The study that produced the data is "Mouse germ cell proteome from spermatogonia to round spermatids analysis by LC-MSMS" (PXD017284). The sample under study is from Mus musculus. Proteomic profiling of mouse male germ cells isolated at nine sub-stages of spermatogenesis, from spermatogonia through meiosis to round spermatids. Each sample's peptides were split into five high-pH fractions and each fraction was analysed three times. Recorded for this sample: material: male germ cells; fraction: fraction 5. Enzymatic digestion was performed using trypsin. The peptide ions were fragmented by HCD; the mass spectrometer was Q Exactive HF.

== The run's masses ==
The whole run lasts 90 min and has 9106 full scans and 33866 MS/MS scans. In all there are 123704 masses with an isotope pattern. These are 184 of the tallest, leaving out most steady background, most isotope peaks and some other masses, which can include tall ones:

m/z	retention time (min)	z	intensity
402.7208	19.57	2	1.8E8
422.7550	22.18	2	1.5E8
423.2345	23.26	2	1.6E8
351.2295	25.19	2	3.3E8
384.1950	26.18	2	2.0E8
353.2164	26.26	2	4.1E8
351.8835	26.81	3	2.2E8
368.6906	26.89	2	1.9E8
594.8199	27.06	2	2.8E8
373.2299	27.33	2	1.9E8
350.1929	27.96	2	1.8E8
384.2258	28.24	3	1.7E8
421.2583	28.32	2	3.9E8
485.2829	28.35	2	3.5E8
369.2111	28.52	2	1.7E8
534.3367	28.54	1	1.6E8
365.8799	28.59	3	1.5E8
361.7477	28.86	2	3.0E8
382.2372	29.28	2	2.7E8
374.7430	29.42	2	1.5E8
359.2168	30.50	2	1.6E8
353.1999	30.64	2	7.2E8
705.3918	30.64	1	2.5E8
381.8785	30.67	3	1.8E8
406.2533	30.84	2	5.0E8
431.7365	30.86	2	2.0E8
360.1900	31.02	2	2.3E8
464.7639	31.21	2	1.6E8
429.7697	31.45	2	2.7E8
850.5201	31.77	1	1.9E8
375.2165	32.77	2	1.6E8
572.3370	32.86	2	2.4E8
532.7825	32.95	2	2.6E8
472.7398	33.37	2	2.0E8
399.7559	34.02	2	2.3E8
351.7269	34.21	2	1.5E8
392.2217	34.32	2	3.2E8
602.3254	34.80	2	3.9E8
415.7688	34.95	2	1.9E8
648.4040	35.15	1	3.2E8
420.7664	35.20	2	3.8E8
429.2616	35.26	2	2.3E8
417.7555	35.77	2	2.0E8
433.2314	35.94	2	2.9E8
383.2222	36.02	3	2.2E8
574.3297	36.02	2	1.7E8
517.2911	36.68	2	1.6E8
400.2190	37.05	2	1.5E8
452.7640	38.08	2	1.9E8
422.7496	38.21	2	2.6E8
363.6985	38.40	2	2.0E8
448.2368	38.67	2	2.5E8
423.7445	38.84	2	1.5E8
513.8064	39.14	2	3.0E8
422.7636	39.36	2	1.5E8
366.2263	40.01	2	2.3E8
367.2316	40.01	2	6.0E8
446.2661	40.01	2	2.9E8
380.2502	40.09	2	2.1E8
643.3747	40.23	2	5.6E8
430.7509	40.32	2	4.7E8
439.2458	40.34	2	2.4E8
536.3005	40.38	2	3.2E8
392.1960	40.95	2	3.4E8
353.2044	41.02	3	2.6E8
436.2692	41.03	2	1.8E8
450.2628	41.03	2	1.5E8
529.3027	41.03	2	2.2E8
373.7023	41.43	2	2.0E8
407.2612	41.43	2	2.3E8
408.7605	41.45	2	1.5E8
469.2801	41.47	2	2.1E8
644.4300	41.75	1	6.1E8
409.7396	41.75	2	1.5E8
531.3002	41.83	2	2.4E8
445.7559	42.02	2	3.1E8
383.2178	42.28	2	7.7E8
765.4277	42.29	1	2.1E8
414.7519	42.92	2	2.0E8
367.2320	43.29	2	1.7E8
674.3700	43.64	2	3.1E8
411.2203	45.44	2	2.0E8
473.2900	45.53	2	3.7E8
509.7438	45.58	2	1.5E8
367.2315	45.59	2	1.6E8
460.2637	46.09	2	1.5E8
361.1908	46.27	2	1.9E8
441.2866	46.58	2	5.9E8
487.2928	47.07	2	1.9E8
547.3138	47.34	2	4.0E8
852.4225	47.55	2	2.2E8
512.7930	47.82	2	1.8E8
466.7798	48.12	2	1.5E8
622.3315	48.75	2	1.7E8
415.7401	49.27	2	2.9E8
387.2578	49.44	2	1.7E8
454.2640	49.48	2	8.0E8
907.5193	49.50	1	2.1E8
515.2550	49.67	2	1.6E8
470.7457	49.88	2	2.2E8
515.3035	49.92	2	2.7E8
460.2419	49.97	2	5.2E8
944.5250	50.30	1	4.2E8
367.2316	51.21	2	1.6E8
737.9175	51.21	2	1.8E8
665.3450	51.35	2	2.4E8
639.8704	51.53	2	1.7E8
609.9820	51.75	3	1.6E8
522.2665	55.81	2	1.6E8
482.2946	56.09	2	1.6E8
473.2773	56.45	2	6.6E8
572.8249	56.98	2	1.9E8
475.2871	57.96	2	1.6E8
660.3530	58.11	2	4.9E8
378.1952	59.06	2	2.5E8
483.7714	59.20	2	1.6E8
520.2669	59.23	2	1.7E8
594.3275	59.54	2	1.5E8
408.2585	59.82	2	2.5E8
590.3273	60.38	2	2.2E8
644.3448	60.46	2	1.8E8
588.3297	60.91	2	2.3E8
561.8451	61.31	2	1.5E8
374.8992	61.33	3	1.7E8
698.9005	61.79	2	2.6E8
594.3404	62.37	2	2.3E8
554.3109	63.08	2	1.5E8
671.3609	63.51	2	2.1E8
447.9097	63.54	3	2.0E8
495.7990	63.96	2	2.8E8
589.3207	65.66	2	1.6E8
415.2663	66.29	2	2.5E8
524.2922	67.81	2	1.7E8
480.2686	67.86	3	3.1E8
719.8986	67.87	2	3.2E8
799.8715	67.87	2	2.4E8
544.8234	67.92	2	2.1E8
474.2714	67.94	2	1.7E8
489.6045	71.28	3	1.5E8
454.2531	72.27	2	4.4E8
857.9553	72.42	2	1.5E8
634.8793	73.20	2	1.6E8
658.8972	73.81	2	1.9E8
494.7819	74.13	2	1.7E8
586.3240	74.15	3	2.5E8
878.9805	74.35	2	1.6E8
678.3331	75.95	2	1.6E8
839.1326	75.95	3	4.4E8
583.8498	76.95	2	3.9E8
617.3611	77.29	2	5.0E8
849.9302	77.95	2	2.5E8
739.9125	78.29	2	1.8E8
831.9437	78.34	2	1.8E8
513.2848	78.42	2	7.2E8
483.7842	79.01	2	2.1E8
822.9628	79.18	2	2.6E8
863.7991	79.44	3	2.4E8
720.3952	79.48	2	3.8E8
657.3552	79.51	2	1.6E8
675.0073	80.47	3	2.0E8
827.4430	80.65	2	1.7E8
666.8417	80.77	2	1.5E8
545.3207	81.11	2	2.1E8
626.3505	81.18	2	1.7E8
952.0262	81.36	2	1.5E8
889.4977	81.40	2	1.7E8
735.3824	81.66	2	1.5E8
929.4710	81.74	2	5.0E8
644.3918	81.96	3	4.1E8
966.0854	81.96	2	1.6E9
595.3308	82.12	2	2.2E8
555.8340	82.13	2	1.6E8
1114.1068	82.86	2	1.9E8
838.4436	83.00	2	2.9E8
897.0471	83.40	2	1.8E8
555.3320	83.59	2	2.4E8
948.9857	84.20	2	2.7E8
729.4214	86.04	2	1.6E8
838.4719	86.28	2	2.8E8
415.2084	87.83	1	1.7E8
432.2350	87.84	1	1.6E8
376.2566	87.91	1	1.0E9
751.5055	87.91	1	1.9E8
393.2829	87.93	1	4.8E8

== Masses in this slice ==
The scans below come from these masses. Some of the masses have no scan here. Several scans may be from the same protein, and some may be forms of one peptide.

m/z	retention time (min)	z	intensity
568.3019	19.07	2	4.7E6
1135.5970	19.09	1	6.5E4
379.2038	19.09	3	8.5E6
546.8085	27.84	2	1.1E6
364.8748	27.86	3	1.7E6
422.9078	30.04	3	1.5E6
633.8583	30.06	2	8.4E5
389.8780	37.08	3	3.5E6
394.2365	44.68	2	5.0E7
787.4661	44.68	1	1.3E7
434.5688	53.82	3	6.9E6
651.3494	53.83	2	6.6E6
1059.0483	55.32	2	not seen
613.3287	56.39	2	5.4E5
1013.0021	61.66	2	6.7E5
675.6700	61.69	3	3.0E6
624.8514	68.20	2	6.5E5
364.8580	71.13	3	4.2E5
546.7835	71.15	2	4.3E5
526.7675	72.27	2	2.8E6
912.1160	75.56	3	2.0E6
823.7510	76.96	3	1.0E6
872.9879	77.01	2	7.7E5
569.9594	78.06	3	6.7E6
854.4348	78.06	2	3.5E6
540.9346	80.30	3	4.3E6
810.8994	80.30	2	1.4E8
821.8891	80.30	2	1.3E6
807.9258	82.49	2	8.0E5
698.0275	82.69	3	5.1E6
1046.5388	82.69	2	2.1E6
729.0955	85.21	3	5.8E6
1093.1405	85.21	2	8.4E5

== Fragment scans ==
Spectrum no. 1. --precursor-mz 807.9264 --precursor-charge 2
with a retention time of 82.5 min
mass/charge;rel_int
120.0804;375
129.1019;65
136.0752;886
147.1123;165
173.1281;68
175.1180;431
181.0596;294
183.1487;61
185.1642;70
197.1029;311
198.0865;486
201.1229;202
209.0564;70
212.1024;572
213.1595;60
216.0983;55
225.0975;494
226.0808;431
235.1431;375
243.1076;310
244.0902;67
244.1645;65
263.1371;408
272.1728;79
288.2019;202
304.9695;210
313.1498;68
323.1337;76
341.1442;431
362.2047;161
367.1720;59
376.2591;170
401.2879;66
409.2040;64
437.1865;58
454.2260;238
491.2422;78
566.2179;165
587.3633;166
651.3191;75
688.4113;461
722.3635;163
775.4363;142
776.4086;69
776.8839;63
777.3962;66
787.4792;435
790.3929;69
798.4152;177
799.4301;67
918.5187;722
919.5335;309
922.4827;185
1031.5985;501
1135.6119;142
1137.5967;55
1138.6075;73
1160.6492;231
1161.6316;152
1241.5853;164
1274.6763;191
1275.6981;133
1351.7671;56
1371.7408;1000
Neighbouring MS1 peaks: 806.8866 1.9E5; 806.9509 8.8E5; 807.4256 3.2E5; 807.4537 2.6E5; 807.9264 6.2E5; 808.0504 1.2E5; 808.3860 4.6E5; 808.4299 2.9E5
Likeliest peptide: QNPNELMVTWILR with an M+1 precursor, near certain, 99%
Source protein: RIKEN cDNA 2410002F23 gene (2410002F23Rik, Q3TE80)
Explained peaks:
  175.1180 y1 +R
  288.2019 y2 +L
  401.2879 y3 +I
  587.3633 y4 +W
  688.4113 y5 +T
  787.4792 y6 +V
  918.5187 y7 +M
  1031.5985 y8 +L
  1160.6492 y9 +E
  1274.6763 y10 +N
  1371.7408 y11 +P
  243.1076 b2 +QN
  225.0975 b2-H2O
  226.0808 b2-NH3
  323.1337 b3-NH3
  566.2179 b5-NH3
  798.4152 parent-H2O 2+
  173.1281 int VT-CO
  201.1229 int VT
  212.1024 int NP
  216.0983 int NE-CO
  244.0902 int NE
  341.1442 int PNE
  454.2260 int PNEL

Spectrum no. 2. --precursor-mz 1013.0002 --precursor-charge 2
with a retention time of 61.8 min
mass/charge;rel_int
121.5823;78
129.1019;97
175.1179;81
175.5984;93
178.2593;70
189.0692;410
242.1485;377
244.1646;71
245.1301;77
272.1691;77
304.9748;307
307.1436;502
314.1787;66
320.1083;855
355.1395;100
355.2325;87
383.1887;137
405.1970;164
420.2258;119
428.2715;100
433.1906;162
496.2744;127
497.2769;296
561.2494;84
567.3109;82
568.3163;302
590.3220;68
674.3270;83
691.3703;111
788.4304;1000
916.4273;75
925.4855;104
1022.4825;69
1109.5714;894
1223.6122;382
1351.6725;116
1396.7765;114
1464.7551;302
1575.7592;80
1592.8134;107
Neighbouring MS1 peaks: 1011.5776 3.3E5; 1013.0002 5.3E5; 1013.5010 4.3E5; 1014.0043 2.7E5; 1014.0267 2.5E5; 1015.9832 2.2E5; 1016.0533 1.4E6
Likeliest peptide: MGMIQLQNPSHPTGLLC(+57.02)K, near certain, 99%
Source protein: Zinc finger and BTB domain containing 16 (Zbtb16, Q3UQ17)
Explained peaks:
  307.1436 y2 +C(+57.02)K
  420.2258 y3 +L
  691.3703 y6 +TGL
  788.4304 y7 +P
  925.4855 y8 +H
  1109.5714 y10 +PS
  1223.6122 y11 +N
  1351.6725 y12 +Q
  1464.7551 y13 +L
  1592.8134 y14 +Q
  189.0692 b2 +MG
  320.1083 b3 +M
  433.1906 b4 +I
  561.2494 b5 +Q
  674.3270 b6 +L
  916.4273 b8 +QN
  129.1019 y1-H2O
  405.1970 a4
  242.1485 int IQ
  245.1301 int MI
  355.2325 int IQL

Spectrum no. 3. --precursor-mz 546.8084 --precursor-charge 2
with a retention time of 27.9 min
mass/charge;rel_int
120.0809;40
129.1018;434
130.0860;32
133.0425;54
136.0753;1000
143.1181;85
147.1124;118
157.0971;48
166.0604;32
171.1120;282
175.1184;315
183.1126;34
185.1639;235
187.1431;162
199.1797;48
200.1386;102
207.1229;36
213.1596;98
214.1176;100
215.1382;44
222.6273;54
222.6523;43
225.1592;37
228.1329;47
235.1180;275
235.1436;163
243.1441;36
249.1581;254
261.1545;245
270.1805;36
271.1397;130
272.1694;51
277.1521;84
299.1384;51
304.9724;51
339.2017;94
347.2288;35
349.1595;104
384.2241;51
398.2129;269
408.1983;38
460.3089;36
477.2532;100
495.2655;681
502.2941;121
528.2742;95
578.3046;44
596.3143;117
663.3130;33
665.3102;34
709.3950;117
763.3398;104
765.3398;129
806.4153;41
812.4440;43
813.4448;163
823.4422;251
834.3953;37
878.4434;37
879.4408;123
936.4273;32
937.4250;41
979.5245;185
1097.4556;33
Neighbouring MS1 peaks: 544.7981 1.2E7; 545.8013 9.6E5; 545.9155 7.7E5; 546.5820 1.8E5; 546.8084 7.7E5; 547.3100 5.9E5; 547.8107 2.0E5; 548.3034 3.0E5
Likeliest peptide: IGVNLTPHNK, near certain, 99%
Source protein: Pyrroline-5-carboxylate reductase 1, mitochondrial (Pycr1, Q922W5)
Explained peaks:
  147.1124 y1 +K
  261.1545 y2 +N
  398.2129 y3 +H
  495.2655 y4 +P
  596.3143 y5 +T
  709.3950 y6 +L
  823.4422 y7 +N
  979.5245 y9 +GV
  171.1120 b2 +IG
  270.1805 b3 +V
  384.2241 b4 +N
  129.1018 y1-H2O
  130.0860 y1-NH3
  243.1441 y2-H2O
  477.2532 y4-H2O
  578.3046 y5-H2O
  806.4153 y7-NH3
  143.1181 a2
  271.1397 int GVN
  349.1595 int PHN

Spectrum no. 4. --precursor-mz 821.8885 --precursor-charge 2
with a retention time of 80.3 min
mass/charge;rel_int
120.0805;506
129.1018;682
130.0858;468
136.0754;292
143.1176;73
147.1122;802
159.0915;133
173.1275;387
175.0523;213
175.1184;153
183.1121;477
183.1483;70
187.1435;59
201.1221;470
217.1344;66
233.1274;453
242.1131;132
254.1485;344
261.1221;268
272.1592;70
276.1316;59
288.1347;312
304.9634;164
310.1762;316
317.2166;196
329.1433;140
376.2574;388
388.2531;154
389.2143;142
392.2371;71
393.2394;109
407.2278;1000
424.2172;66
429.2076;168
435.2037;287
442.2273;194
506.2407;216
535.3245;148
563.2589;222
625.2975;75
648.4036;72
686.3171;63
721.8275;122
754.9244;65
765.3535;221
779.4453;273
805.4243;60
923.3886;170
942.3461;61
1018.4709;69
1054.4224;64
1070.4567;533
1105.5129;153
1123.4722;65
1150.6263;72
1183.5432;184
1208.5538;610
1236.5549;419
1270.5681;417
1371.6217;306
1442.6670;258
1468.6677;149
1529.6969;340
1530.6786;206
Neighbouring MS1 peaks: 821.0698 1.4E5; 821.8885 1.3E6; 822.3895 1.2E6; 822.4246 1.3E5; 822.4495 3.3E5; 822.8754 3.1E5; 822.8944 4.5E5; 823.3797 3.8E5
Likeliest peptide: ISATSIFFESMPYK, carrying a sodium ion in place of a proton (+21.982 Da) at an undetermined site, very likely, 90%
Source protein: Serine hydroxymethyltransferase, mitochondrial (Shmt2, Q9CZN7) (or a close relative)
Explained peaks:
  147.1122 y1 +K
  310.1762 y2 +Y
  407.2278 y3 +P
  625.2975 y5 +SM
  923.3886 y7 +FE(+21.98)
  1070.4567 y8 +F
  1183.5432 y9 +I
  1270.5681 y10 +S
  1371.6217 y11 +T
  686.3171 y11 2+
  1442.6670 y12 +A
  721.8275 y12 2+
  1529.6969 y13 +S
  765.3535 y13 2+
  201.1221 b2 +IS
  272.1592 b3 +A
  1018.4709 b9
  1105.5129 b10 +S
  1236.5549 b11 +M
  129.1018 y1-H2O
  130.0858 y1-NH3
  389.2143 y3-H2O
  183.1121 b2-H2O
  254.1485 b3-H2O
  442.2273 b5-H2O
  173.1275 a2
  1208.5538 a11
  233.1274 int PY-CO
  261.1221 int PY
  120.0805 F immonium
  136.0754 Y immonium

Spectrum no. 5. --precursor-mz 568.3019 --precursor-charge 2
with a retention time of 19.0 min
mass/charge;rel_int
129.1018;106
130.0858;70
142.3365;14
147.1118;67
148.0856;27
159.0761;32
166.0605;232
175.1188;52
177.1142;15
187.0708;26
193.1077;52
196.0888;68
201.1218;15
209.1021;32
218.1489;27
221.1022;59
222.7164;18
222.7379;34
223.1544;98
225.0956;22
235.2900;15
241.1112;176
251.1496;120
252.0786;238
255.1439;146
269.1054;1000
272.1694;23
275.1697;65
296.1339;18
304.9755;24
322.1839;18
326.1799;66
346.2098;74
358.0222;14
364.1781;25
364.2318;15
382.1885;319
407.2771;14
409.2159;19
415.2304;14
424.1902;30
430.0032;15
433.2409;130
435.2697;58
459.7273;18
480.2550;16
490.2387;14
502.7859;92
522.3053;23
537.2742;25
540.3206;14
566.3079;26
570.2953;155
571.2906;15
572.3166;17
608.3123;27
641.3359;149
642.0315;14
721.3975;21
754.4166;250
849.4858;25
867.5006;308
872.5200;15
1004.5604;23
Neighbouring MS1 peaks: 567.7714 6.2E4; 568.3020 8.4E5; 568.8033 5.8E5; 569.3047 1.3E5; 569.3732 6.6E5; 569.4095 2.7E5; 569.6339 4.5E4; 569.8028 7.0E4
Likeliest peptide: MHLLAHSAGAK, near certain, 99%
Source protein: Zinc finger and BTB domain containing 16 (Zbtb16, Q3UQ17)
Explained peaks:
  147.1118 y1 +K
  218.1489 y2 +A
  275.1697 y3 +G
  346.2098 y4 +A
  433.2409 y5 +S
  570.2953 y6 +H
  641.3359 y7 +A
  754.4166 y8 +L
  867.5006 y9 +L
  1004.5604 y10 +H
  502.7859 y10 2+
  269.1054 b2 +MH
  382.1885 b3 +L
  566.3079 b5 +LA
  459.7273 b9 2+
  129.1018 y1-H2O
  130.0858 y1-NH3
  201.1218 y2-NH3
  415.2304 y5-H2O
  849.4858 y9-H2O
  364.1781 b3-H2O
  241.1112 a2
  159.0761 int SA
  209.1021 int AH
  223.1544 int HL-CO
  225.0956 int HS
  251.1496 int HL
  296.1339 int AHS
  322.1839 int LAH
  364.2318 int HLL
  409.2159 int LAHS
  435.2697 int HLLA

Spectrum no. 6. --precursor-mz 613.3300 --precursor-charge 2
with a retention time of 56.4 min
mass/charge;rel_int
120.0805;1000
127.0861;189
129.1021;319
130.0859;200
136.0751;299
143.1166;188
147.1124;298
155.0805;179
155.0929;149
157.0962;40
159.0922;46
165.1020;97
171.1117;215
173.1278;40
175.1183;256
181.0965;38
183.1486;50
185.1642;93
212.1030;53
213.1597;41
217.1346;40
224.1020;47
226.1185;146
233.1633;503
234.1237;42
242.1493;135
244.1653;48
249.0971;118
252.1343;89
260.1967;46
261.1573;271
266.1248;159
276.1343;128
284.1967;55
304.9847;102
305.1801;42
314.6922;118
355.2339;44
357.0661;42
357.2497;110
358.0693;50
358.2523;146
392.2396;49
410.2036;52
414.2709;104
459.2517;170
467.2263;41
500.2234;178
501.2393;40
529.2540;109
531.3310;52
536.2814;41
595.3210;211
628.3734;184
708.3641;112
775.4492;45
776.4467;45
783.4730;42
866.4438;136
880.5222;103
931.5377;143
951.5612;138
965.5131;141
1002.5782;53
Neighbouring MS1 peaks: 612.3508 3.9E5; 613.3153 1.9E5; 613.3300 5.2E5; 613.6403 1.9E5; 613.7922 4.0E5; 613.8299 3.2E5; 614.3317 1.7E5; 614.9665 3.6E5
Likeliest peptide: FIVSATAFQNK, near certain, 99%
Source protein: Rho guanine nucleotide exchange factor 10 (Arhgef10, Q8C033)
Explained peaks:
  147.1124 y1 +K
  536.2814 y4 +FQN
  708.3641 y6 +TA
  866.4438 y8 +SA
  261.1573 b2 +FI
  965.5131 b9
  129.1021 y1-H2O
  130.0859 y1-NH3
  233.1633 a2
  120.0805 F immonium

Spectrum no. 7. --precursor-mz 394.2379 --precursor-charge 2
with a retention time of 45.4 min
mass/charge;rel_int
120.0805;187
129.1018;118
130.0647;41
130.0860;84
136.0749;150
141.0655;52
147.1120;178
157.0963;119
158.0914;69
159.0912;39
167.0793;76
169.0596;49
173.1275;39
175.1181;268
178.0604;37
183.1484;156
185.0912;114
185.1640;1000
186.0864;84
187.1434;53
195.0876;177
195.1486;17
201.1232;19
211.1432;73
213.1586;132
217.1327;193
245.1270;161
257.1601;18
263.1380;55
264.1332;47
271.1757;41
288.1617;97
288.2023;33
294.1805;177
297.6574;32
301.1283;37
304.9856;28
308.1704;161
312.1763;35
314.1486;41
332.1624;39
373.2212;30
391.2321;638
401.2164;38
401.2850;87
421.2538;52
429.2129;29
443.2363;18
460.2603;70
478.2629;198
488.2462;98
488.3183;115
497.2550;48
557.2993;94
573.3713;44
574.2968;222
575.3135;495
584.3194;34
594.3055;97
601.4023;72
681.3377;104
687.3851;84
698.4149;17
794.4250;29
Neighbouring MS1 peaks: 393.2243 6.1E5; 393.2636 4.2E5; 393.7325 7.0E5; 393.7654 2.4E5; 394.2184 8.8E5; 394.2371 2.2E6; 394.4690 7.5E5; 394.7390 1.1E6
Likeliest peptide: VIPSPFK, very likely, 90%
Source protein: Serine hydroxymethyltransferase, mitochondrial (Shmt2, Q9CZN7)
Explained peaks:
  147.1120 y1 +K
  294.1805 y2 +F
  391.2321 y3 +P
  478.2629 y4 +S
  575.3135 y5 +P
  288.1617 y5 2+
  213.1586 b2 +VI
  129.1018 y1-H2O
  130.0860 y1-NH3
  373.2212 y3-H2O
  557.2993 y5-H2O
  195.1486 b2-H2O
  185.1640 a2
  157.0963 int PS-CO
  167.0793 int PS-H2O
  183.1484 int IP-CO
  185.0912 int PS
  211.1432 int IP
  217.1327 int PF-CO
  245.1270 int PF
  429.2129 int PSPF
  120.0805 F immonium
Likely interfering peptide: GHLLYVPLSPGQHR (4+), giving y1 175.1181, b2 195.0876, b3 308.1704, y2 312.1763, b4 421.2538, y4 497.2550, b5 584.3194, y5 594.3055, y6 681.3377, y7 794.4250

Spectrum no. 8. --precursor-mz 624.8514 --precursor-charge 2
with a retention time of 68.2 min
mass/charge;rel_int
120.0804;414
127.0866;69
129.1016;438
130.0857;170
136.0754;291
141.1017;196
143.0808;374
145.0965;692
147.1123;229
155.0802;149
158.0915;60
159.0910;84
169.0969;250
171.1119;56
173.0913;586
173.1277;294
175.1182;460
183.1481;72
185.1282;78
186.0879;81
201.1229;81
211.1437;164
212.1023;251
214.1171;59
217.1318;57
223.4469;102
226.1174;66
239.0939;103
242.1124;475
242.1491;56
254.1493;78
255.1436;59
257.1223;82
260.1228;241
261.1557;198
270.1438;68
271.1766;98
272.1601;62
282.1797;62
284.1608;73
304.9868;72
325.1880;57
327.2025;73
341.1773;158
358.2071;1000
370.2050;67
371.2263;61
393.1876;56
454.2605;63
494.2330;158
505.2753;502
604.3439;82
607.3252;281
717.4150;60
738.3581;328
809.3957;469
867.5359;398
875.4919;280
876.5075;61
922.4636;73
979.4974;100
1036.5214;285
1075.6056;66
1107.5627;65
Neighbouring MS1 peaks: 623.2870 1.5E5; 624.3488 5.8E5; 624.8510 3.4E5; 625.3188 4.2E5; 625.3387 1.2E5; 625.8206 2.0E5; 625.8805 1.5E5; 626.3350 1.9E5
Likeliest peptide: TASLSALVFPNK with an M+1 precursor, near certain, 99%
Source protein: HORMA domain-containing protein 1 (Hormad1, Q9D5T7)
Explained peaks:
  147.1123 y1 +K
  261.1557 y2 +N
  358.2071 y3 +P
  505.2753 y4 +F
  604.3439 y5 +V
  875.4919 y8 +SAL
  1075.6056 y10 +SL
  173.0913 b2 +TA
  260.1228 b3 +S
  129.1016 y1-H2O
  130.0857 y1-NH3
  341.1773 y3-NH3
  155.0802 b2-H2O
  242.1124 b3-H2O
  145.0965 a2
  173.1277 int SL-CO
  185.1282 int AL
  201.1229 int SL
  212.1023 int PN
  254.1493 int ASL-H2O
  272.1601 int ASL
  371.2263 int SALV
  120.0804 F immonium

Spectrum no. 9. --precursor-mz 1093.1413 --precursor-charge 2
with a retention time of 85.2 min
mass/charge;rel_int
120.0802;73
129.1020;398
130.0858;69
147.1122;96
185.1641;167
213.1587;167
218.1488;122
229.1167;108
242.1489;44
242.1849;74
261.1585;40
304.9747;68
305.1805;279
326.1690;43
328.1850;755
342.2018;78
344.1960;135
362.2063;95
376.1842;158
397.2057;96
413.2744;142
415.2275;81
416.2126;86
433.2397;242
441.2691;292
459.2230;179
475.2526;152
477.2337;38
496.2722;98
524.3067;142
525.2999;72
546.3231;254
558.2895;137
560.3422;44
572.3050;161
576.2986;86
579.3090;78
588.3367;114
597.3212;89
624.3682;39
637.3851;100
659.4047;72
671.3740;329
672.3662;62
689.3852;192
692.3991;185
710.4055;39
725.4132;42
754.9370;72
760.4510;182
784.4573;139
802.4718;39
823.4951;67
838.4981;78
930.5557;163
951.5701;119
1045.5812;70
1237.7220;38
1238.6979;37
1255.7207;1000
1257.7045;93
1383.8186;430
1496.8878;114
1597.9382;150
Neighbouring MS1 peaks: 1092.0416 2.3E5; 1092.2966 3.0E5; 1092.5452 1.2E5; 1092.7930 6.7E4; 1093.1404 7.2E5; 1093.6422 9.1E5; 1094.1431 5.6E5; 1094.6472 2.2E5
Likeliest peptide: VIDLFTIKPLDAVTIIQSAK, near certain, 99%
Source protein: Transketolase-like protein 2 (Tktl2, Q9D4D4)
Explained peaks:
  147.1122 y1 +K
  218.1488 y2 +A
  305.1805 y3 +S
  433.2397 y4 +Q
  546.3231 y5 +I
  659.4047 y6 +I
  760.4510 y7 +T
  1045.5812 y10 +DAV
  1383.8186 y13 +KPL
  1496.8878 y14 +I
  1597.9382 y15 +T
  213.1587 b2 +VI
  328.1850 b3 +D
  441.2691 b4 +L
  588.3367 b5 +F
  689.3852 b6 +T
  802.4718 b7 +I
  930.5557 b8 +K
  1255.7207 b11 +PLD
  129.1020 y1-H2O
  130.0858 y1-NH3
  415.2275 y4-H2O
  416.2126 y4-NH3
  671.3740 b6-H2O
  784.4573 b7-H2O
  1237.7220 b11-H2O
  1238.6979 b11-NH3
  754.9370 b14-H2O 2+
  185.1641 a2
  413.2744 a4
  560.3422 a5
  229.1167 int ID
  242.1489 int IQ
  242.1849 int IK
  261.1585 int LF
  326.1690 int PLD
  342.2018 int IDL
  344.1960 int LFT-H2O
  362.2063 int LFT
  376.1842 int DLF
  397.2057 int PLDA
  477.2337 int DLFT
  496.2722 int PLDAV
  597.3212 int PLDAVT
  120.0802 F immonium

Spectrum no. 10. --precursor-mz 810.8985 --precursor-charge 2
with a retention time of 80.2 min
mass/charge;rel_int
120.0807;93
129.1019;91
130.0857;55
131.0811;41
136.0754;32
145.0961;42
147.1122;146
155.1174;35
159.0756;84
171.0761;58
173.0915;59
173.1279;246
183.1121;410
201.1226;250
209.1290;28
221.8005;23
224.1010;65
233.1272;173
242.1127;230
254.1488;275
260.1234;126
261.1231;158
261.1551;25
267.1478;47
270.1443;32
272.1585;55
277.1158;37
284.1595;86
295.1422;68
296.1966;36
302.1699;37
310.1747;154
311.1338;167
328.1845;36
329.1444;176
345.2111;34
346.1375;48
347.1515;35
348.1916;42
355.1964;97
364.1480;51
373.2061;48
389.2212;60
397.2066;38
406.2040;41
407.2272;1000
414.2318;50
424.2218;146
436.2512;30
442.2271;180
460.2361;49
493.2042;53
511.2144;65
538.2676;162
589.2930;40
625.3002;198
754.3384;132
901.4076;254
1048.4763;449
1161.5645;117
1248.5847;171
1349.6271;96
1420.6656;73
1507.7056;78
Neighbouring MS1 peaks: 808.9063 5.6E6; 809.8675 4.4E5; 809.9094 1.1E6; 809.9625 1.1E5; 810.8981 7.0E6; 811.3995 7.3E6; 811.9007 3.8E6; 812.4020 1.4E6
Relative to scan 4, the neutral mass is about 21.98 Da lighter. The peaks in common include that scan's b2, b3, y1, y2, y3 and y5. Moved by the same mass: scan 4's y7 to 901.4076, y8 to 1048.4763, y9 to 1161.5645, y10 to 1248.5847, y11 to 1349.6271.
Likeliest peptide: ISATSIFFESMPYK, near certain, 99%
Source protein: Serine hydroxymethyltransferase, mitochondrial (Shmt2, Q9CZN7) (or a close relative)
Explained peaks:
  147.1122 y1 +K
  310.1747 y2 +Y
  407.2272 y3 +P
  538.2676 y4 +M
  625.3002 y5 +S
  754.3384 y6 +E
  901.4076 y7 +F
  1048.4763 y8 +F
  1161.5645 y9 +I
  1248.5847 y10 +S
  1349.6271 y11 +T
  1420.6656 y12 +A
  1507.7056 y13 +S
  201.1226 b2 +IS
  272.1585 b3 +A
  373.2061 b4 +T
  460.2361 b5 +S
  129.1019 y1-H2O
  130.0857 y1-NH3
  183.1121 b2-H2O
  254.1488 b3-H2O
  355.1964 b4-H2O
  442.2271 b5-H2O
  173.1279 a2
  345.2111 a4
  131.0811 int SA-CO
  145.0961 int AT-CO
  159.0756 int SA
  173.0915 int AT
  233.1272 int PY-CO
  242.1127 int SAT-H2O
  260.1234 int SAT
  261.1231 int PY
  267.1478 int FF-CO
  277.1158 int FE
  284.1595 int TSI-H2O
  295.1422 int FF
  302.1699 int TSI
  346.1375 int FES-H2O
  347.1515 int SATS
  348.1916 int SIF
  364.1480 int FES
  511.2144 int FFES
  120.0807 F immonium
  136.0754 Y immonium

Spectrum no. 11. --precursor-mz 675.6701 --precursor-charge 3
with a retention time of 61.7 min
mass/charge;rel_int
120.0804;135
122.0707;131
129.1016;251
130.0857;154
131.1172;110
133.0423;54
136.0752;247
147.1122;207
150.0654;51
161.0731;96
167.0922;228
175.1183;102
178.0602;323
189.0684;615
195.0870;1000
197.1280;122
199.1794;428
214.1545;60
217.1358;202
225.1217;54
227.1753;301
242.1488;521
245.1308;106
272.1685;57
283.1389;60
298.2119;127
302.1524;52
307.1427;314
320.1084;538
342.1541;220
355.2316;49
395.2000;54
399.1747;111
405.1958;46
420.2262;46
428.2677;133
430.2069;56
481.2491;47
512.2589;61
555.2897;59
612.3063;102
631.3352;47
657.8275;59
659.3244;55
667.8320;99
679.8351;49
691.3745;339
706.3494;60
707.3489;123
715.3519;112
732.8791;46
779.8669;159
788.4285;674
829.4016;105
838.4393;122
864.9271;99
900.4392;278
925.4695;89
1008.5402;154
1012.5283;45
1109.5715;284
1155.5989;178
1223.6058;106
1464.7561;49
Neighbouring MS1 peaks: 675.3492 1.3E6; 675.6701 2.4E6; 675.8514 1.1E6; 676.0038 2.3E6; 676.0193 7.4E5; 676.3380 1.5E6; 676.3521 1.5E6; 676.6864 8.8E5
The same neutral mass as scan 2, in a different charge state and at about the same time. Recurring here: that scan's b3, y2, y3, y6, y7, y10, y11 and y13.
Likeliest peptide: MGMIQLQNPSHPTGLLC(+57.02)K, near certain, 99%
Source protein: Zinc finger and BTB domain containing 16 (Zbtb16, Q3UQ17)
Explained peaks:
  147.1122 y1 +K
  307.1427 y2 +C(+57.02)
  420.2262 y3 +L
  691.3745 y6 +TGL
  788.4285 y7 +P
  1012.5283 y9 +SH
  1109.5715 y10 +P
  555.2897 y10 2+
  1223.6058 y11 +N
  612.3063 y11 2+
  1464.7561 y13 +LQ
  732.8791 y13 2+
  189.0684 b2 +MG
  320.1084 b3 +M
  129.1016 y1-H2O
  130.0857 y1-NH3
  161.0731 a2
  302.1524 int GMI
  355.2316 int IQL
  430.2069 int GMIQ
  133.0423 C(cam) immonium

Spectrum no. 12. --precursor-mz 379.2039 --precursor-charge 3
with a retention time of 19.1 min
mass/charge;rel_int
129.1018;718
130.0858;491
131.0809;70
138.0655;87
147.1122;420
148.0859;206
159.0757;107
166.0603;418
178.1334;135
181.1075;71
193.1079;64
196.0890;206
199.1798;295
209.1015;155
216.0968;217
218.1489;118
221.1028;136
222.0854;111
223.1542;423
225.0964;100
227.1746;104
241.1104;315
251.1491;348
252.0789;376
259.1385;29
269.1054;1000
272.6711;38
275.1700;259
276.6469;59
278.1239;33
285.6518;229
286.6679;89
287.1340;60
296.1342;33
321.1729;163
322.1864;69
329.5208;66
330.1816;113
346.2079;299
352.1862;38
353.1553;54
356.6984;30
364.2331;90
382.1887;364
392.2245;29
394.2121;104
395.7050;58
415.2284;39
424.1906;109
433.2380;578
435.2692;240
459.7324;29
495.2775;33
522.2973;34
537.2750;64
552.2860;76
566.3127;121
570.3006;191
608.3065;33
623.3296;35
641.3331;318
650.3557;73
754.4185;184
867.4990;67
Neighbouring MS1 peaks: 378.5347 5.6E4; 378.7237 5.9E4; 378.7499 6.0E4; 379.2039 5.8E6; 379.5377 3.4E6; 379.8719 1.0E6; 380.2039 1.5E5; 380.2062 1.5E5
Same neutral mass as scan 5, at another charge and at about the same time. Shared peaks include that scan's y2, y3, y4, y5, y6, y7, y8 and y9.
Likeliest peptide: MHLLAHSAGAK, near certain, 99%
Source protein: Zinc finger and BTB domain containing 16 (Zbtb16, Q3UQ17)
Explained peaks:
  147.1122 y1 +K
  218.1489 y2 +A
  275.1700 y3 +G
  346.2079 y4 +A
  433.2380 y5 +S
  570.3006 y6 +H
  285.6518 y6 2+
  641.3331 y7 +A
  321.1729 y7 2+
  754.4185 y8 +L
  867.4990 y9 +L
  269.1054 b2 +MH
  382.1887 b3 +L
  495.2775 b4 +L
  566.3127 b5 +A
  352.1862 b6 2+ +H
  395.7050 b7 2+ +S
  459.7324 b9 2+ +AG
  129.1018 y1-H2O
  130.0858 y1-NH3
  415.2284 y5-H2O
  552.2860 y6-H2O
  276.6469 y6-H2O 2+
  623.3296 y7-H2O
  241.1104 a2
  131.0809 int SA-CO
  159.0757 int SA
  181.1075 int AH-CO
  199.1798 int LL-CO
  209.1015 int AH
  216.0968 int SAG
  223.1542 int HL-CO
  225.0964 int HS
  227.1746 int LL
  251.1491 int HL
  278.1239 int AHS-H2O
  287.1340 int SAGA
  296.1342 int AHS
  322.1864 int LAH
  353.1553 int HSAG
  364.2331 int HLL
  435.2692 int HLLA

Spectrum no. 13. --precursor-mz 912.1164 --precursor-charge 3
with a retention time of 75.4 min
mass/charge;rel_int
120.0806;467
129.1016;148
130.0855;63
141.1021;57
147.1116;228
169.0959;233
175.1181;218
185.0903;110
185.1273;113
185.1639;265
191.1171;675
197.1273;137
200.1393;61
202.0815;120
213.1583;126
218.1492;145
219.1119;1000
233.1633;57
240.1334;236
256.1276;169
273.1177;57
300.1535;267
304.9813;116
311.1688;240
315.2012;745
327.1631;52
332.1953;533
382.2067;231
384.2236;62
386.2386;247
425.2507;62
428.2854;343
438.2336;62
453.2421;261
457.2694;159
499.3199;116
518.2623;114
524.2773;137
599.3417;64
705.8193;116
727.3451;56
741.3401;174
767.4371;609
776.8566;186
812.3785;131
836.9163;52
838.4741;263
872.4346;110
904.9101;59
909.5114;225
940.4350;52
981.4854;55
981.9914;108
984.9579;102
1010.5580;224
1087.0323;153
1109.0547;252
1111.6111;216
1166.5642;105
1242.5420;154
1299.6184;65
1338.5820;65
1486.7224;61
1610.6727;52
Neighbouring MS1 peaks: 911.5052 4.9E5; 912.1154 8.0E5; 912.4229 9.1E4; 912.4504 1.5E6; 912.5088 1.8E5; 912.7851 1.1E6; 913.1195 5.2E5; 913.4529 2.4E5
Likeliest peptide: not identified

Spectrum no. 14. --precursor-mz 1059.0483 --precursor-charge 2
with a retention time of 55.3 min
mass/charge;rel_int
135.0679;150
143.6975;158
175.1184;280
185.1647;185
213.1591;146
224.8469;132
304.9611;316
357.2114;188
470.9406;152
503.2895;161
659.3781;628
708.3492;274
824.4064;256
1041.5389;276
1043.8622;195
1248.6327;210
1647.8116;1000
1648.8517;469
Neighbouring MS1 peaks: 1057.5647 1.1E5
Likeliest peptide: VLGSLPSSQC(+57.02)TQSIGVTQVR, very likely, 90%
Source protein: Fanconi anemia group I protein homolog (Fanci, Q8K368)
Explained peaks:
  175.1184 y1 +R
  503.2895 y4 +TQV
  659.3781 y6 +GV
  1248.6327 y11
  1647.8116 y15
  824.4064 y15 2+
  213.1591 b2 +VL
  357.2114 b4 +GS
  185.1647 a2

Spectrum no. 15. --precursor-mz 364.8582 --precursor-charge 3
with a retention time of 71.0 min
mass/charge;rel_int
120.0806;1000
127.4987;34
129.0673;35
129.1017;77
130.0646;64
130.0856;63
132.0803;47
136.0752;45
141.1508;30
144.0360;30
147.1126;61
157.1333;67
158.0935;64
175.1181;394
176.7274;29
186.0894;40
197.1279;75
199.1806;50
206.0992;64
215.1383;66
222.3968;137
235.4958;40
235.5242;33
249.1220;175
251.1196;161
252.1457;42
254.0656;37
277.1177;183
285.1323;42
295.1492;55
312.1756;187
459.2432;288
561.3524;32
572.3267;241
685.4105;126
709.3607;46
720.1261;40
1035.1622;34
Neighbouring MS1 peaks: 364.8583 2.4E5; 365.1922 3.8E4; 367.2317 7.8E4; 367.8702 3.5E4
Likeliest peptide: MFEILFHR, near certain, 99%
Source protein: Zinc finger and BTB domain containing 16 (Zbtb16, Q3UQ17)
Explained peaks:
  175.1181 y1 +R
  312.1756 y2 +H
  459.2432 y3 +F
  572.3267 y4 +L
  685.4105 y5 +I
  158.0935 y1-NH3
  295.1492 y2-NH3
  251.1196 a2
  249.1220 int FE-CO
  277.1177 int FE
  285.1323 int FH
  120.0806 F immonium

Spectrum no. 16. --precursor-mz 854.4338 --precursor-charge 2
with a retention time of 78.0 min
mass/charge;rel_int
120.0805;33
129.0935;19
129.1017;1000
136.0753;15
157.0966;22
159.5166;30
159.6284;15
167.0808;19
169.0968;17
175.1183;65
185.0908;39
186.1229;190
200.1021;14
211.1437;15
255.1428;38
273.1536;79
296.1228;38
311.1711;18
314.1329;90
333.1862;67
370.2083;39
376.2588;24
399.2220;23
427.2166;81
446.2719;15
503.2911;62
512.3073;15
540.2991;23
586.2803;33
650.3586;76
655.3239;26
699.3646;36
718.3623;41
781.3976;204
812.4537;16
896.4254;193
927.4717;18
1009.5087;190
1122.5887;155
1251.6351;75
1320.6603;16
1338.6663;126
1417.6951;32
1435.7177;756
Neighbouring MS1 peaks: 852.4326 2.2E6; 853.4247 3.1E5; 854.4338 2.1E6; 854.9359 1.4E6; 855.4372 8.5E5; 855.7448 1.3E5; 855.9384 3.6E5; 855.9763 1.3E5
Likeliest peptide: SGKPSELLDMFGISAR, near certain, 99%
Source protein: Transketolase-like protein 2 (Tktl2, Q9D4D4)
Explained peaks:
  175.1183 y1 +R
  333.1862 y3 +SA
  446.2719 y4 +I
  503.2911 y5 +G
  650.3586 y6 +F
  781.3976 y7 +M
  896.4254 y8 +D
  1009.5087 y9 +L
  1122.5887 y10 +L
  1251.6351 y11 +E
  1338.6663 y12 +S
  1435.7177 y13 +P
  718.3623 y13 2+
  273.1536 b3 +SGK
  370.2083 b4 +P
  586.2803 b6 +SE
  699.3646 b7 +L
  812.4537 b8 +L
  927.4717 b9 +D
  1320.6603 y12-H2O
  1417.6951 y13-H2O
  255.1428 b3-H2O
  157.0966 int PS-CO
  167.0808 int PS-H2O
  185.0908 int PS
  186.1229 int GK
  296.1228 int PSE-H2O
  314.1329 int PSE
  427.2166 int PSEL
  540.2991 int PSELL
  655.3239 int PSELLD
  120.0805 F immonium

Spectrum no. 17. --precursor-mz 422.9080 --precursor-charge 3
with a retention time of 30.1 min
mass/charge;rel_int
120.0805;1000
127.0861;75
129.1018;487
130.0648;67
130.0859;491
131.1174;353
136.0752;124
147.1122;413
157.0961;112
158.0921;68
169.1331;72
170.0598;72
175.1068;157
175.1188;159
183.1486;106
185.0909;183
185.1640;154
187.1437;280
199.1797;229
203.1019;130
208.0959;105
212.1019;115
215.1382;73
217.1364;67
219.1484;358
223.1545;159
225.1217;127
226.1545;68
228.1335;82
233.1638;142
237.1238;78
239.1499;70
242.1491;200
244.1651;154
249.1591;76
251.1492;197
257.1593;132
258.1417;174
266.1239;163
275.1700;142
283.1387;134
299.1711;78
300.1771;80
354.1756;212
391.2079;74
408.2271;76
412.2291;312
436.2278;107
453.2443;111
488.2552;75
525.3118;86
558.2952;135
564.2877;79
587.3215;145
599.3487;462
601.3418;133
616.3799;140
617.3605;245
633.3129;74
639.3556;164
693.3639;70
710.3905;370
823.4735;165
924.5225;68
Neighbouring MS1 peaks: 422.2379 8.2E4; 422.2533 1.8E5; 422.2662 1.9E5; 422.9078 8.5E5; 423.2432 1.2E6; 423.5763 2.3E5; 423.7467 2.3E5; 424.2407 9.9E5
Likeliest peptide: LQTTLANLHQK, near certain, 99%
Source protein: eIF-2-alpha kinase GCN2 (Eif2ak4, Q9QZ05)
Explained peaks:
  147.1122 y1 +K
  275.1700 y2 +Q
  412.2291 y3 +H
  525.3118 y4 +L
  639.3556 y5 +N
  710.3905 y6 +A
  823.4735 y7 +L
  924.5225 y8 +T
  242.1491 b2 +LQ
  129.1018 y1-H2O
  130.0859 y1-NH3
  257.1593 y2-H2O
  258.1417 y2-NH3
  693.3639 y6-NH3
  225.1217 b2-NH3
  299.1711 int LAN
  436.2278 int ANLH

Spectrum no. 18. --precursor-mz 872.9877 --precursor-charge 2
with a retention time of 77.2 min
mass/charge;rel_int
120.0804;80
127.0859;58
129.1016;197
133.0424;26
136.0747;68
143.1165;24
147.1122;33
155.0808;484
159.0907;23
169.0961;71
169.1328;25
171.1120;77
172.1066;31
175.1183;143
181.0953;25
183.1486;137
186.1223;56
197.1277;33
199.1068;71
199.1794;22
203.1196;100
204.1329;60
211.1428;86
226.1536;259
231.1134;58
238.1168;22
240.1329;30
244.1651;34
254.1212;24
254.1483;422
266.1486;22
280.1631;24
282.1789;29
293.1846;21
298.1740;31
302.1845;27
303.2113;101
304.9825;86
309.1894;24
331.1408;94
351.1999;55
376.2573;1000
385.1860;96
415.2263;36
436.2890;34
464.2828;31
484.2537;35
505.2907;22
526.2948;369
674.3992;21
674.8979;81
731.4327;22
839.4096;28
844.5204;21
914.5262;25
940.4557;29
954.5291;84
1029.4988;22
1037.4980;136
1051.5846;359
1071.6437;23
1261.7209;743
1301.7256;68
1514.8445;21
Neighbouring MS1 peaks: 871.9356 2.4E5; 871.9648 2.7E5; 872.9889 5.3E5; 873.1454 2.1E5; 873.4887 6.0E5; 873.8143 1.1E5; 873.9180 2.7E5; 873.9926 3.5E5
Likeliest peptide: MVPGVPLPPEIQLAQR, very likely, 90%
Source protein: Ribosomal RNA processing protein 1 homolog A (Rrp1, P56183)
Explained peaks:
  175.1183 y1 +R
  954.5291 y8
  1051.5846 y9 +P
  526.2948 y9 2+
  1261.7209 y11 +PL
  1514.8445 y14 +PGV
  231.1134 b2 +MV
  385.1860 b4 +PG
  484.2537 b5 +V
  203.1196 a2
  254.1483 int VPG
  351.1999 int PGVP
  464.2828 int PGVPL

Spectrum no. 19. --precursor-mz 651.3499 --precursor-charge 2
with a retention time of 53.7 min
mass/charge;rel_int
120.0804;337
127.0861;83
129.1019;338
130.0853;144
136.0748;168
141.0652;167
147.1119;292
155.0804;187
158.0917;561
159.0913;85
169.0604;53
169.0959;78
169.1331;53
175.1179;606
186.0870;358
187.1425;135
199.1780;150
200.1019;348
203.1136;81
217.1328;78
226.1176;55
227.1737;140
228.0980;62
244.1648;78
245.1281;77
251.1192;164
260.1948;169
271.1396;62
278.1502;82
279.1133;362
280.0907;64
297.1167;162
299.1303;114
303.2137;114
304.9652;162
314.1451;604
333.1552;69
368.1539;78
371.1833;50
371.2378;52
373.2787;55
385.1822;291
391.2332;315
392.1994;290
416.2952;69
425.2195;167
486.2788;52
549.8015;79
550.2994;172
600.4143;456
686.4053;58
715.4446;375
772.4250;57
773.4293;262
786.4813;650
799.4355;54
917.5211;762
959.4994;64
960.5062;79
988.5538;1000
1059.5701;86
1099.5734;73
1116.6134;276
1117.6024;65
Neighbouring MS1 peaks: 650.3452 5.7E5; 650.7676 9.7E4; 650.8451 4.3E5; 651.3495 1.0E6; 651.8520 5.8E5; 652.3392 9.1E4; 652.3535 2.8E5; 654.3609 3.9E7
Likeliest peptide: NAQAMADALLKR, near certain, 99%
Source protein: Serine hydroxymethyltransferase, mitochondrial (Shmt2, Q9CZN7)
Explained peaks:
  175.1179 y1 +R
  303.2137 y2 +K
  416.2952 y3 +L
  600.4143 y5 +AL
  715.4446 y6 +D
  786.4813 y7 +A
  917.5211 y8 +M
  988.5538 y9 +A
  1116.6134 y10 +Q
  186.0870 b2 +NA
  314.1451 b3 +Q
  385.1822 b4 +A
  549.8015 y10-H2O 2+
  550.2994 y10-NH3 2+
  169.0604 b2-NH3
  297.1167 b3-NH3
  368.1539 b4-NH3
  158.0917 a2
  199.1780 int LL-CO
  200.1019 int AQ
  227.1737 int LL
  271.1396 int AQA

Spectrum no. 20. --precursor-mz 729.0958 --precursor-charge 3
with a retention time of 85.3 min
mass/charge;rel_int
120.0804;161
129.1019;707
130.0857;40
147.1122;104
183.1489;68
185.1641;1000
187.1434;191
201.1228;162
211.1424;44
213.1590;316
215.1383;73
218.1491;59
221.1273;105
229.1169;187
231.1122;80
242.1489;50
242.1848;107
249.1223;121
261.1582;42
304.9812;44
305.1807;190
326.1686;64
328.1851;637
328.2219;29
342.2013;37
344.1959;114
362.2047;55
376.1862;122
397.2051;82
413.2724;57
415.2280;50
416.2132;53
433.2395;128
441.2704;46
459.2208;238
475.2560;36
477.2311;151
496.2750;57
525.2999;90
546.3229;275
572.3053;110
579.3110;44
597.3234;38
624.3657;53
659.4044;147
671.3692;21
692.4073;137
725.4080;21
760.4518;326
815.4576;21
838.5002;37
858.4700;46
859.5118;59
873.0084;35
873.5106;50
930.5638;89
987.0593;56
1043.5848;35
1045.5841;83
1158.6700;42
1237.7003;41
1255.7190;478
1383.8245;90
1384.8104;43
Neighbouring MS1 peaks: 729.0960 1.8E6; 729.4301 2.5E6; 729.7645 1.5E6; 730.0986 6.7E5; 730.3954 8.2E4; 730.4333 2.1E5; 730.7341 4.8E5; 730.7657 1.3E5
Same neutral mass as scan 9, in a different charge state and at about the same time. The peaks in common include scan 9's y2, y3, y4, y5, y6, y7, y10 and y13.
Likeliest peptide: VIDLFTIKPLDAVTIIQSAK, near certain, 99%
Source protein: Transketolase-like protein 2 (Tktl2, Q9D4D4)
Explained peaks:
  147.1122 y1 +K
  218.1491 y2 +A
  305.1807 y3 +S
  433.2395 y4 +Q
  546.3229 y5 +I
  659.4044 y6 +I
  760.4518 y7 +T
  859.5118 y8 +V
  1045.5841 y10 +DA
  1158.6700 y11 +L
  1383.8245 y13 +KP
  692.4073 y13 2+
  873.0084 y16 2+ +FTI
  987.0593 y18 2+ +DL
  213.1590 b2 +VI
  328.1851 b3 +D
  441.2704 b4 +L
  930.5638 b8
  1255.7190 b11 +PLD
  129.1019 y1-H2O
  130.0857 y1-NH3
  201.1228 y2-NH3
  415.2280 y4-H2O
  416.2132 y4-NH3
  671.3692 b6-H2O
  1237.7003 b11-H2O
  185.1641 a2
  413.2724 a4
  183.1489 int PL-CO
  187.1434 int TI-CO
  211.1424 int PL
  215.1383 int TI
  221.1273 int FT-CO
  229.1169 int ID
  231.1122 int FT-H2O
  242.1489 int IQ
  242.1848 int IK
  249.1223 int FT
  261.1582 int LF
  326.1686 int PLD
  328.2219 int TII
  342.2013 int IDL
  344.1959 int LFT-H2O
  362.2047 int LFT
  376.1862 int DLF
  397.2051 int PLDA
  477.2311 int DLFT
  496.2750 int PLDAV
  597.3234 int PLDAVT
  120.0804 F immonium
  873.5106 y16 2+ isotope

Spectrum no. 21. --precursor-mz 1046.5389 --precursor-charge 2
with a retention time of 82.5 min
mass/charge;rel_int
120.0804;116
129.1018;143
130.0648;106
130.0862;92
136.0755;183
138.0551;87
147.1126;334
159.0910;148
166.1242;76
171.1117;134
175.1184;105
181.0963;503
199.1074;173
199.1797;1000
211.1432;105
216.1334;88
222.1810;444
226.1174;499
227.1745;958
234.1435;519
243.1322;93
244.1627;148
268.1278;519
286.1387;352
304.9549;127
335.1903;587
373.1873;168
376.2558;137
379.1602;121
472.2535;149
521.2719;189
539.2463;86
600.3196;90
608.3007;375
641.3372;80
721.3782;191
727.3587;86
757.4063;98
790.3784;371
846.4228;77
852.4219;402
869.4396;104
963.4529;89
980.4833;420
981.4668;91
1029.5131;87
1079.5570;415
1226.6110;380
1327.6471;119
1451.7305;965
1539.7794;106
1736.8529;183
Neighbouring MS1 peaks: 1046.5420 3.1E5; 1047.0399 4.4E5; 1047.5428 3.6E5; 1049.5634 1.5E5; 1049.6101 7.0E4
Likeliest peptide: LLEPTSPQFVQMLSWTSK, near certain, 99%
Source protein: Fanconi anemia group I protein homolog (Fanci, Q8K368)
Explained peaks:
  147.1126 y1 +K
  234.1435 y2 +S
  335.1903 y3 +T
  521.2719 y4 +W
  608.3007 y5 +S
  721.3782 y6 +L
  852.4219 y7 +M
  980.4833 y8 +Q
  1079.5570 y9 +V
  1226.6110 y10 +F
  1451.7305 y12 +PQ
  1736.8529 y15 +PTS
  227.1745 b2 +LL
  641.3372 b6
  129.1018 y1-H2O
  130.0862 y1-NH3
  216.1334 y2-H2O
  963.4529 y8-NH3
  199.1797 a2
  171.1117 int PT-CO
  181.0963 int PT-H2O
  199.1074 int PT
  226.1174 int PQ
  243.1322 int LE
  268.1278 int PTS-H2O
  286.1387 int PTS
  373.1873 int PQF
  472.2535 int PQFV
  120.0804 F immonium
  159.0910 W immonium

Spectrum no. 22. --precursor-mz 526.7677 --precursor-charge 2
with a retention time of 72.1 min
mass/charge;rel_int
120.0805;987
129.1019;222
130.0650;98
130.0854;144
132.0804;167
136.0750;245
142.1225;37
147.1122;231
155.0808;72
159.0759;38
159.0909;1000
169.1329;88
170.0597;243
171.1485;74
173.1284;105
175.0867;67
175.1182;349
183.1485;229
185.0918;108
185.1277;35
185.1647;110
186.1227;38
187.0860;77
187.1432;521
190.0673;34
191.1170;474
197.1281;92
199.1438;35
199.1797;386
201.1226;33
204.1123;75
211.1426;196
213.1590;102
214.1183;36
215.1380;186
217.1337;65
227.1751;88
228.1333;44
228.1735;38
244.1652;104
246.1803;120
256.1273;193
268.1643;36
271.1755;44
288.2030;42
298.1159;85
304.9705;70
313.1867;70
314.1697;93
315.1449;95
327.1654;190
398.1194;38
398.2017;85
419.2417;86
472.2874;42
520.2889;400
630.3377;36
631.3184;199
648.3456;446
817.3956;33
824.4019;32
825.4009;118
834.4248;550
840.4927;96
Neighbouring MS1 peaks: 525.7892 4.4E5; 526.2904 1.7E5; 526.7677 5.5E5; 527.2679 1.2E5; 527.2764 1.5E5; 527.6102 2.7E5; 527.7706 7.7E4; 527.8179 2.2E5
Likeliest peptide: AFWQTMIR, near certain, 99%
Source protein: Ribosomal RNA processing protein 1 homolog A (Rrp1, P56183)
Explained peaks:
  175.1182 y1 +R
  288.2030 y2 +I
  419.2417 y3 +M
  520.2889 y4 +T
  648.3456 y5 +Q
  834.4248 y6 +W
  271.1755 y2-NH3
  630.3377 y5-H2O
  631.3184 y5-NH3
  817.3956 y6-NH3
  191.1170 a2
  315.1449 int WQ
  120.0805 F immonium
  159.0909 W immonium

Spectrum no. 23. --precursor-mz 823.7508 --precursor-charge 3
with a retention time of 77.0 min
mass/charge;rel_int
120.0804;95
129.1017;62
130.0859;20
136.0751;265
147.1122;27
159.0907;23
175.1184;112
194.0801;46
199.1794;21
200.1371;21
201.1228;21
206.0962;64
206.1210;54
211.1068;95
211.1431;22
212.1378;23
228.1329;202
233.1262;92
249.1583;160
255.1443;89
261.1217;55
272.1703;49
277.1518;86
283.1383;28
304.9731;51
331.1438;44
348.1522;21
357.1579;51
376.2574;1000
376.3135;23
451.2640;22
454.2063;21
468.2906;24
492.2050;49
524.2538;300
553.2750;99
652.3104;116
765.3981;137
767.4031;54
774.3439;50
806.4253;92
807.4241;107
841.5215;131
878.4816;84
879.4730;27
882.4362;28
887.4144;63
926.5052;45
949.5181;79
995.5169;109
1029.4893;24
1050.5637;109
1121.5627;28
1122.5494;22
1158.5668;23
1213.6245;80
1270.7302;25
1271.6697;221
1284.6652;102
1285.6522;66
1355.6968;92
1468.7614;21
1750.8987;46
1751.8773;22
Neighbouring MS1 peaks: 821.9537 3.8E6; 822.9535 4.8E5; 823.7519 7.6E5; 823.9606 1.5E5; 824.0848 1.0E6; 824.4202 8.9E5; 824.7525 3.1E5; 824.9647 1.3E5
Likeliest peptide: VQPYSGSPANLAAYTALLQPHDR, near certain, 99%
Source protein: Serine hydroxymethyltransferase, mitochondrial (Shmt2, Q9CZN7)
Explained peaks:
  175.1184 y1 +R
  524.2538 y4 +PHD
  652.3104 y5 +Q
  765.3981 y6 +L
  878.4816 y7 +L
  949.5181 y8 +A
  1050.5637 y9 +T
  1213.6245 y10 +Y
  1284.6652 y11 +A
  1355.6968 y12 +A
  1468.7614 y13 +L
  1750.8987 y16 +PAN
  1121.5627 y21 2+
  228.1329 b2 +VQ
  887.4144 b9
  211.1068 b2-NH3
  200.1371 a2
  283.1383 int PAN
  348.1522 int PYS
  492.2050 int PYSGS
  136.0751 Y immonium

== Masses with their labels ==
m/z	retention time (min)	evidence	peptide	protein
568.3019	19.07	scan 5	MHLLAHSAGAK	Zbtb16
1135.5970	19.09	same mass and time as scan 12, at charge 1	MHLLAHSAGAK	Zbtb16
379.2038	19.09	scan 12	MHLLAHSAGAK	Zbtb16
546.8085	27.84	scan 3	IGVNLTPHNK	Pycr1
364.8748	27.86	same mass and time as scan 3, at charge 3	IGVNLTPHNK	Pycr1
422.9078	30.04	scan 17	LQTTLANLHQK	Eif2ak4
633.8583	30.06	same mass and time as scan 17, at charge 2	LQTTLANLHQK	Eif2ak4
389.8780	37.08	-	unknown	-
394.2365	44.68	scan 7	VIPSPFK	Shmt2
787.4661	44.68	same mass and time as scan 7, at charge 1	VIPSPFK	Shmt2
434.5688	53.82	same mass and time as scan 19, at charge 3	NAQAMADALLKR	Shmt2
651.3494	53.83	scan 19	NAQAMADALLKR	Shmt2
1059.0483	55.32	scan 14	VLGSLPSSQC(+57.02)TQSIGVTQVR	Fanci
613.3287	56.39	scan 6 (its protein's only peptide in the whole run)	FIVSATAFQNK	Arhgef10 (rests on one peptide)
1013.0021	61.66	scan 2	MGMIQLQNPSHPTGLLC(+57.02)K	Zbtb16
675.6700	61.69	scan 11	MGMIQLQNPSHPTGLLC(+57.02)K	Zbtb16
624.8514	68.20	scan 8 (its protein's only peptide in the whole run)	TASLSALVFPNK with an M+1 precursor	Hormad1 (rests on one peptide)
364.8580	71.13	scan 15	MFEILFHR	Zbtb16
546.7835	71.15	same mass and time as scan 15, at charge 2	MFEILFHR	Zbtb16
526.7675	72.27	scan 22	AFWQTMIR	Rrp1
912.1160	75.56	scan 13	unknown	-
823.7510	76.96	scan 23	VQPYSGSPANLAAYTALLQPHDR	Shmt2
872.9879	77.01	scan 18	MVPGVPLPPEIQLAQR	Rrp1
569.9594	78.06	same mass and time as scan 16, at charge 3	SGKPSELLDMFGISAR	Tktl2
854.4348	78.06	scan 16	SGKPSELLDMFGISAR	Tktl2
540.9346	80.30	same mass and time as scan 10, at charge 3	ISATSIFFESMPYK	Shmt2 (or a close relative)
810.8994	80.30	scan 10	ISATSIFFESMPYK	Shmt2 (or a close relative)
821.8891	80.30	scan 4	ISATSIFFESMPYK and a sodium ion in place of a proton (+21.982 Da), position not fixed by the fragments	Shmt2 (or a close relative)
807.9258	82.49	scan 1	QNPNELMVTWILR with an M+1 precursor	RIKEN cDNA 2410002F23 gene (Q3TE80)
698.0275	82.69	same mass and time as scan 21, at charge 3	LLEPTSPQFVQMLSWTSK	Fanci
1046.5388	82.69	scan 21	LLEPTSPQFVQMLSWTSK	Fanci
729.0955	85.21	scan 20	VIDLFTIKPLDAVTIIQSAK	Tktl2
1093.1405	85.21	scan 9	VIDLFTIKPLDAVTIIQSAK	Tktl2

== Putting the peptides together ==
- Scans 2, 5, 11, 12 and 15: 3 peptides of Zinc finger and BTB domain containing 16 (Zbtb16, Q3UQ17). These scans cover residues 6-23, 58-65 and 449-459 of its 673 residues.
- Scans 4, 7, 10, 19 and 23: 4 peptides of Serine hydroxymethyltransferase, mitochondrial (Shmt2, Q9CZN7). These scans cover residues 138-160, 183-196, 263-269 and 357-368 of its 504 residues. 1 of the peptides could also come from a close relative.
- Scans 9, 16 and 20: 2 peptides of Transketolase-like protein 2 (Tktl2, Q9D4D4). These scans cover residues 536-555 and 600-615 of its 627 residues.
- Scans 14 and 21: 2 peptides of Fanconi anemia group I protein homolog (Fanci, Q8K368). These scans cover residues 548-567 and 991-1008 of its 1330 residues.
- Scans 18 and 22: 2 peptides of Ribosomal RNA processing protein 1 homolog A (Rrp1, P56183). These scans cover residues 1-16 and 98-105 of its 494 residues.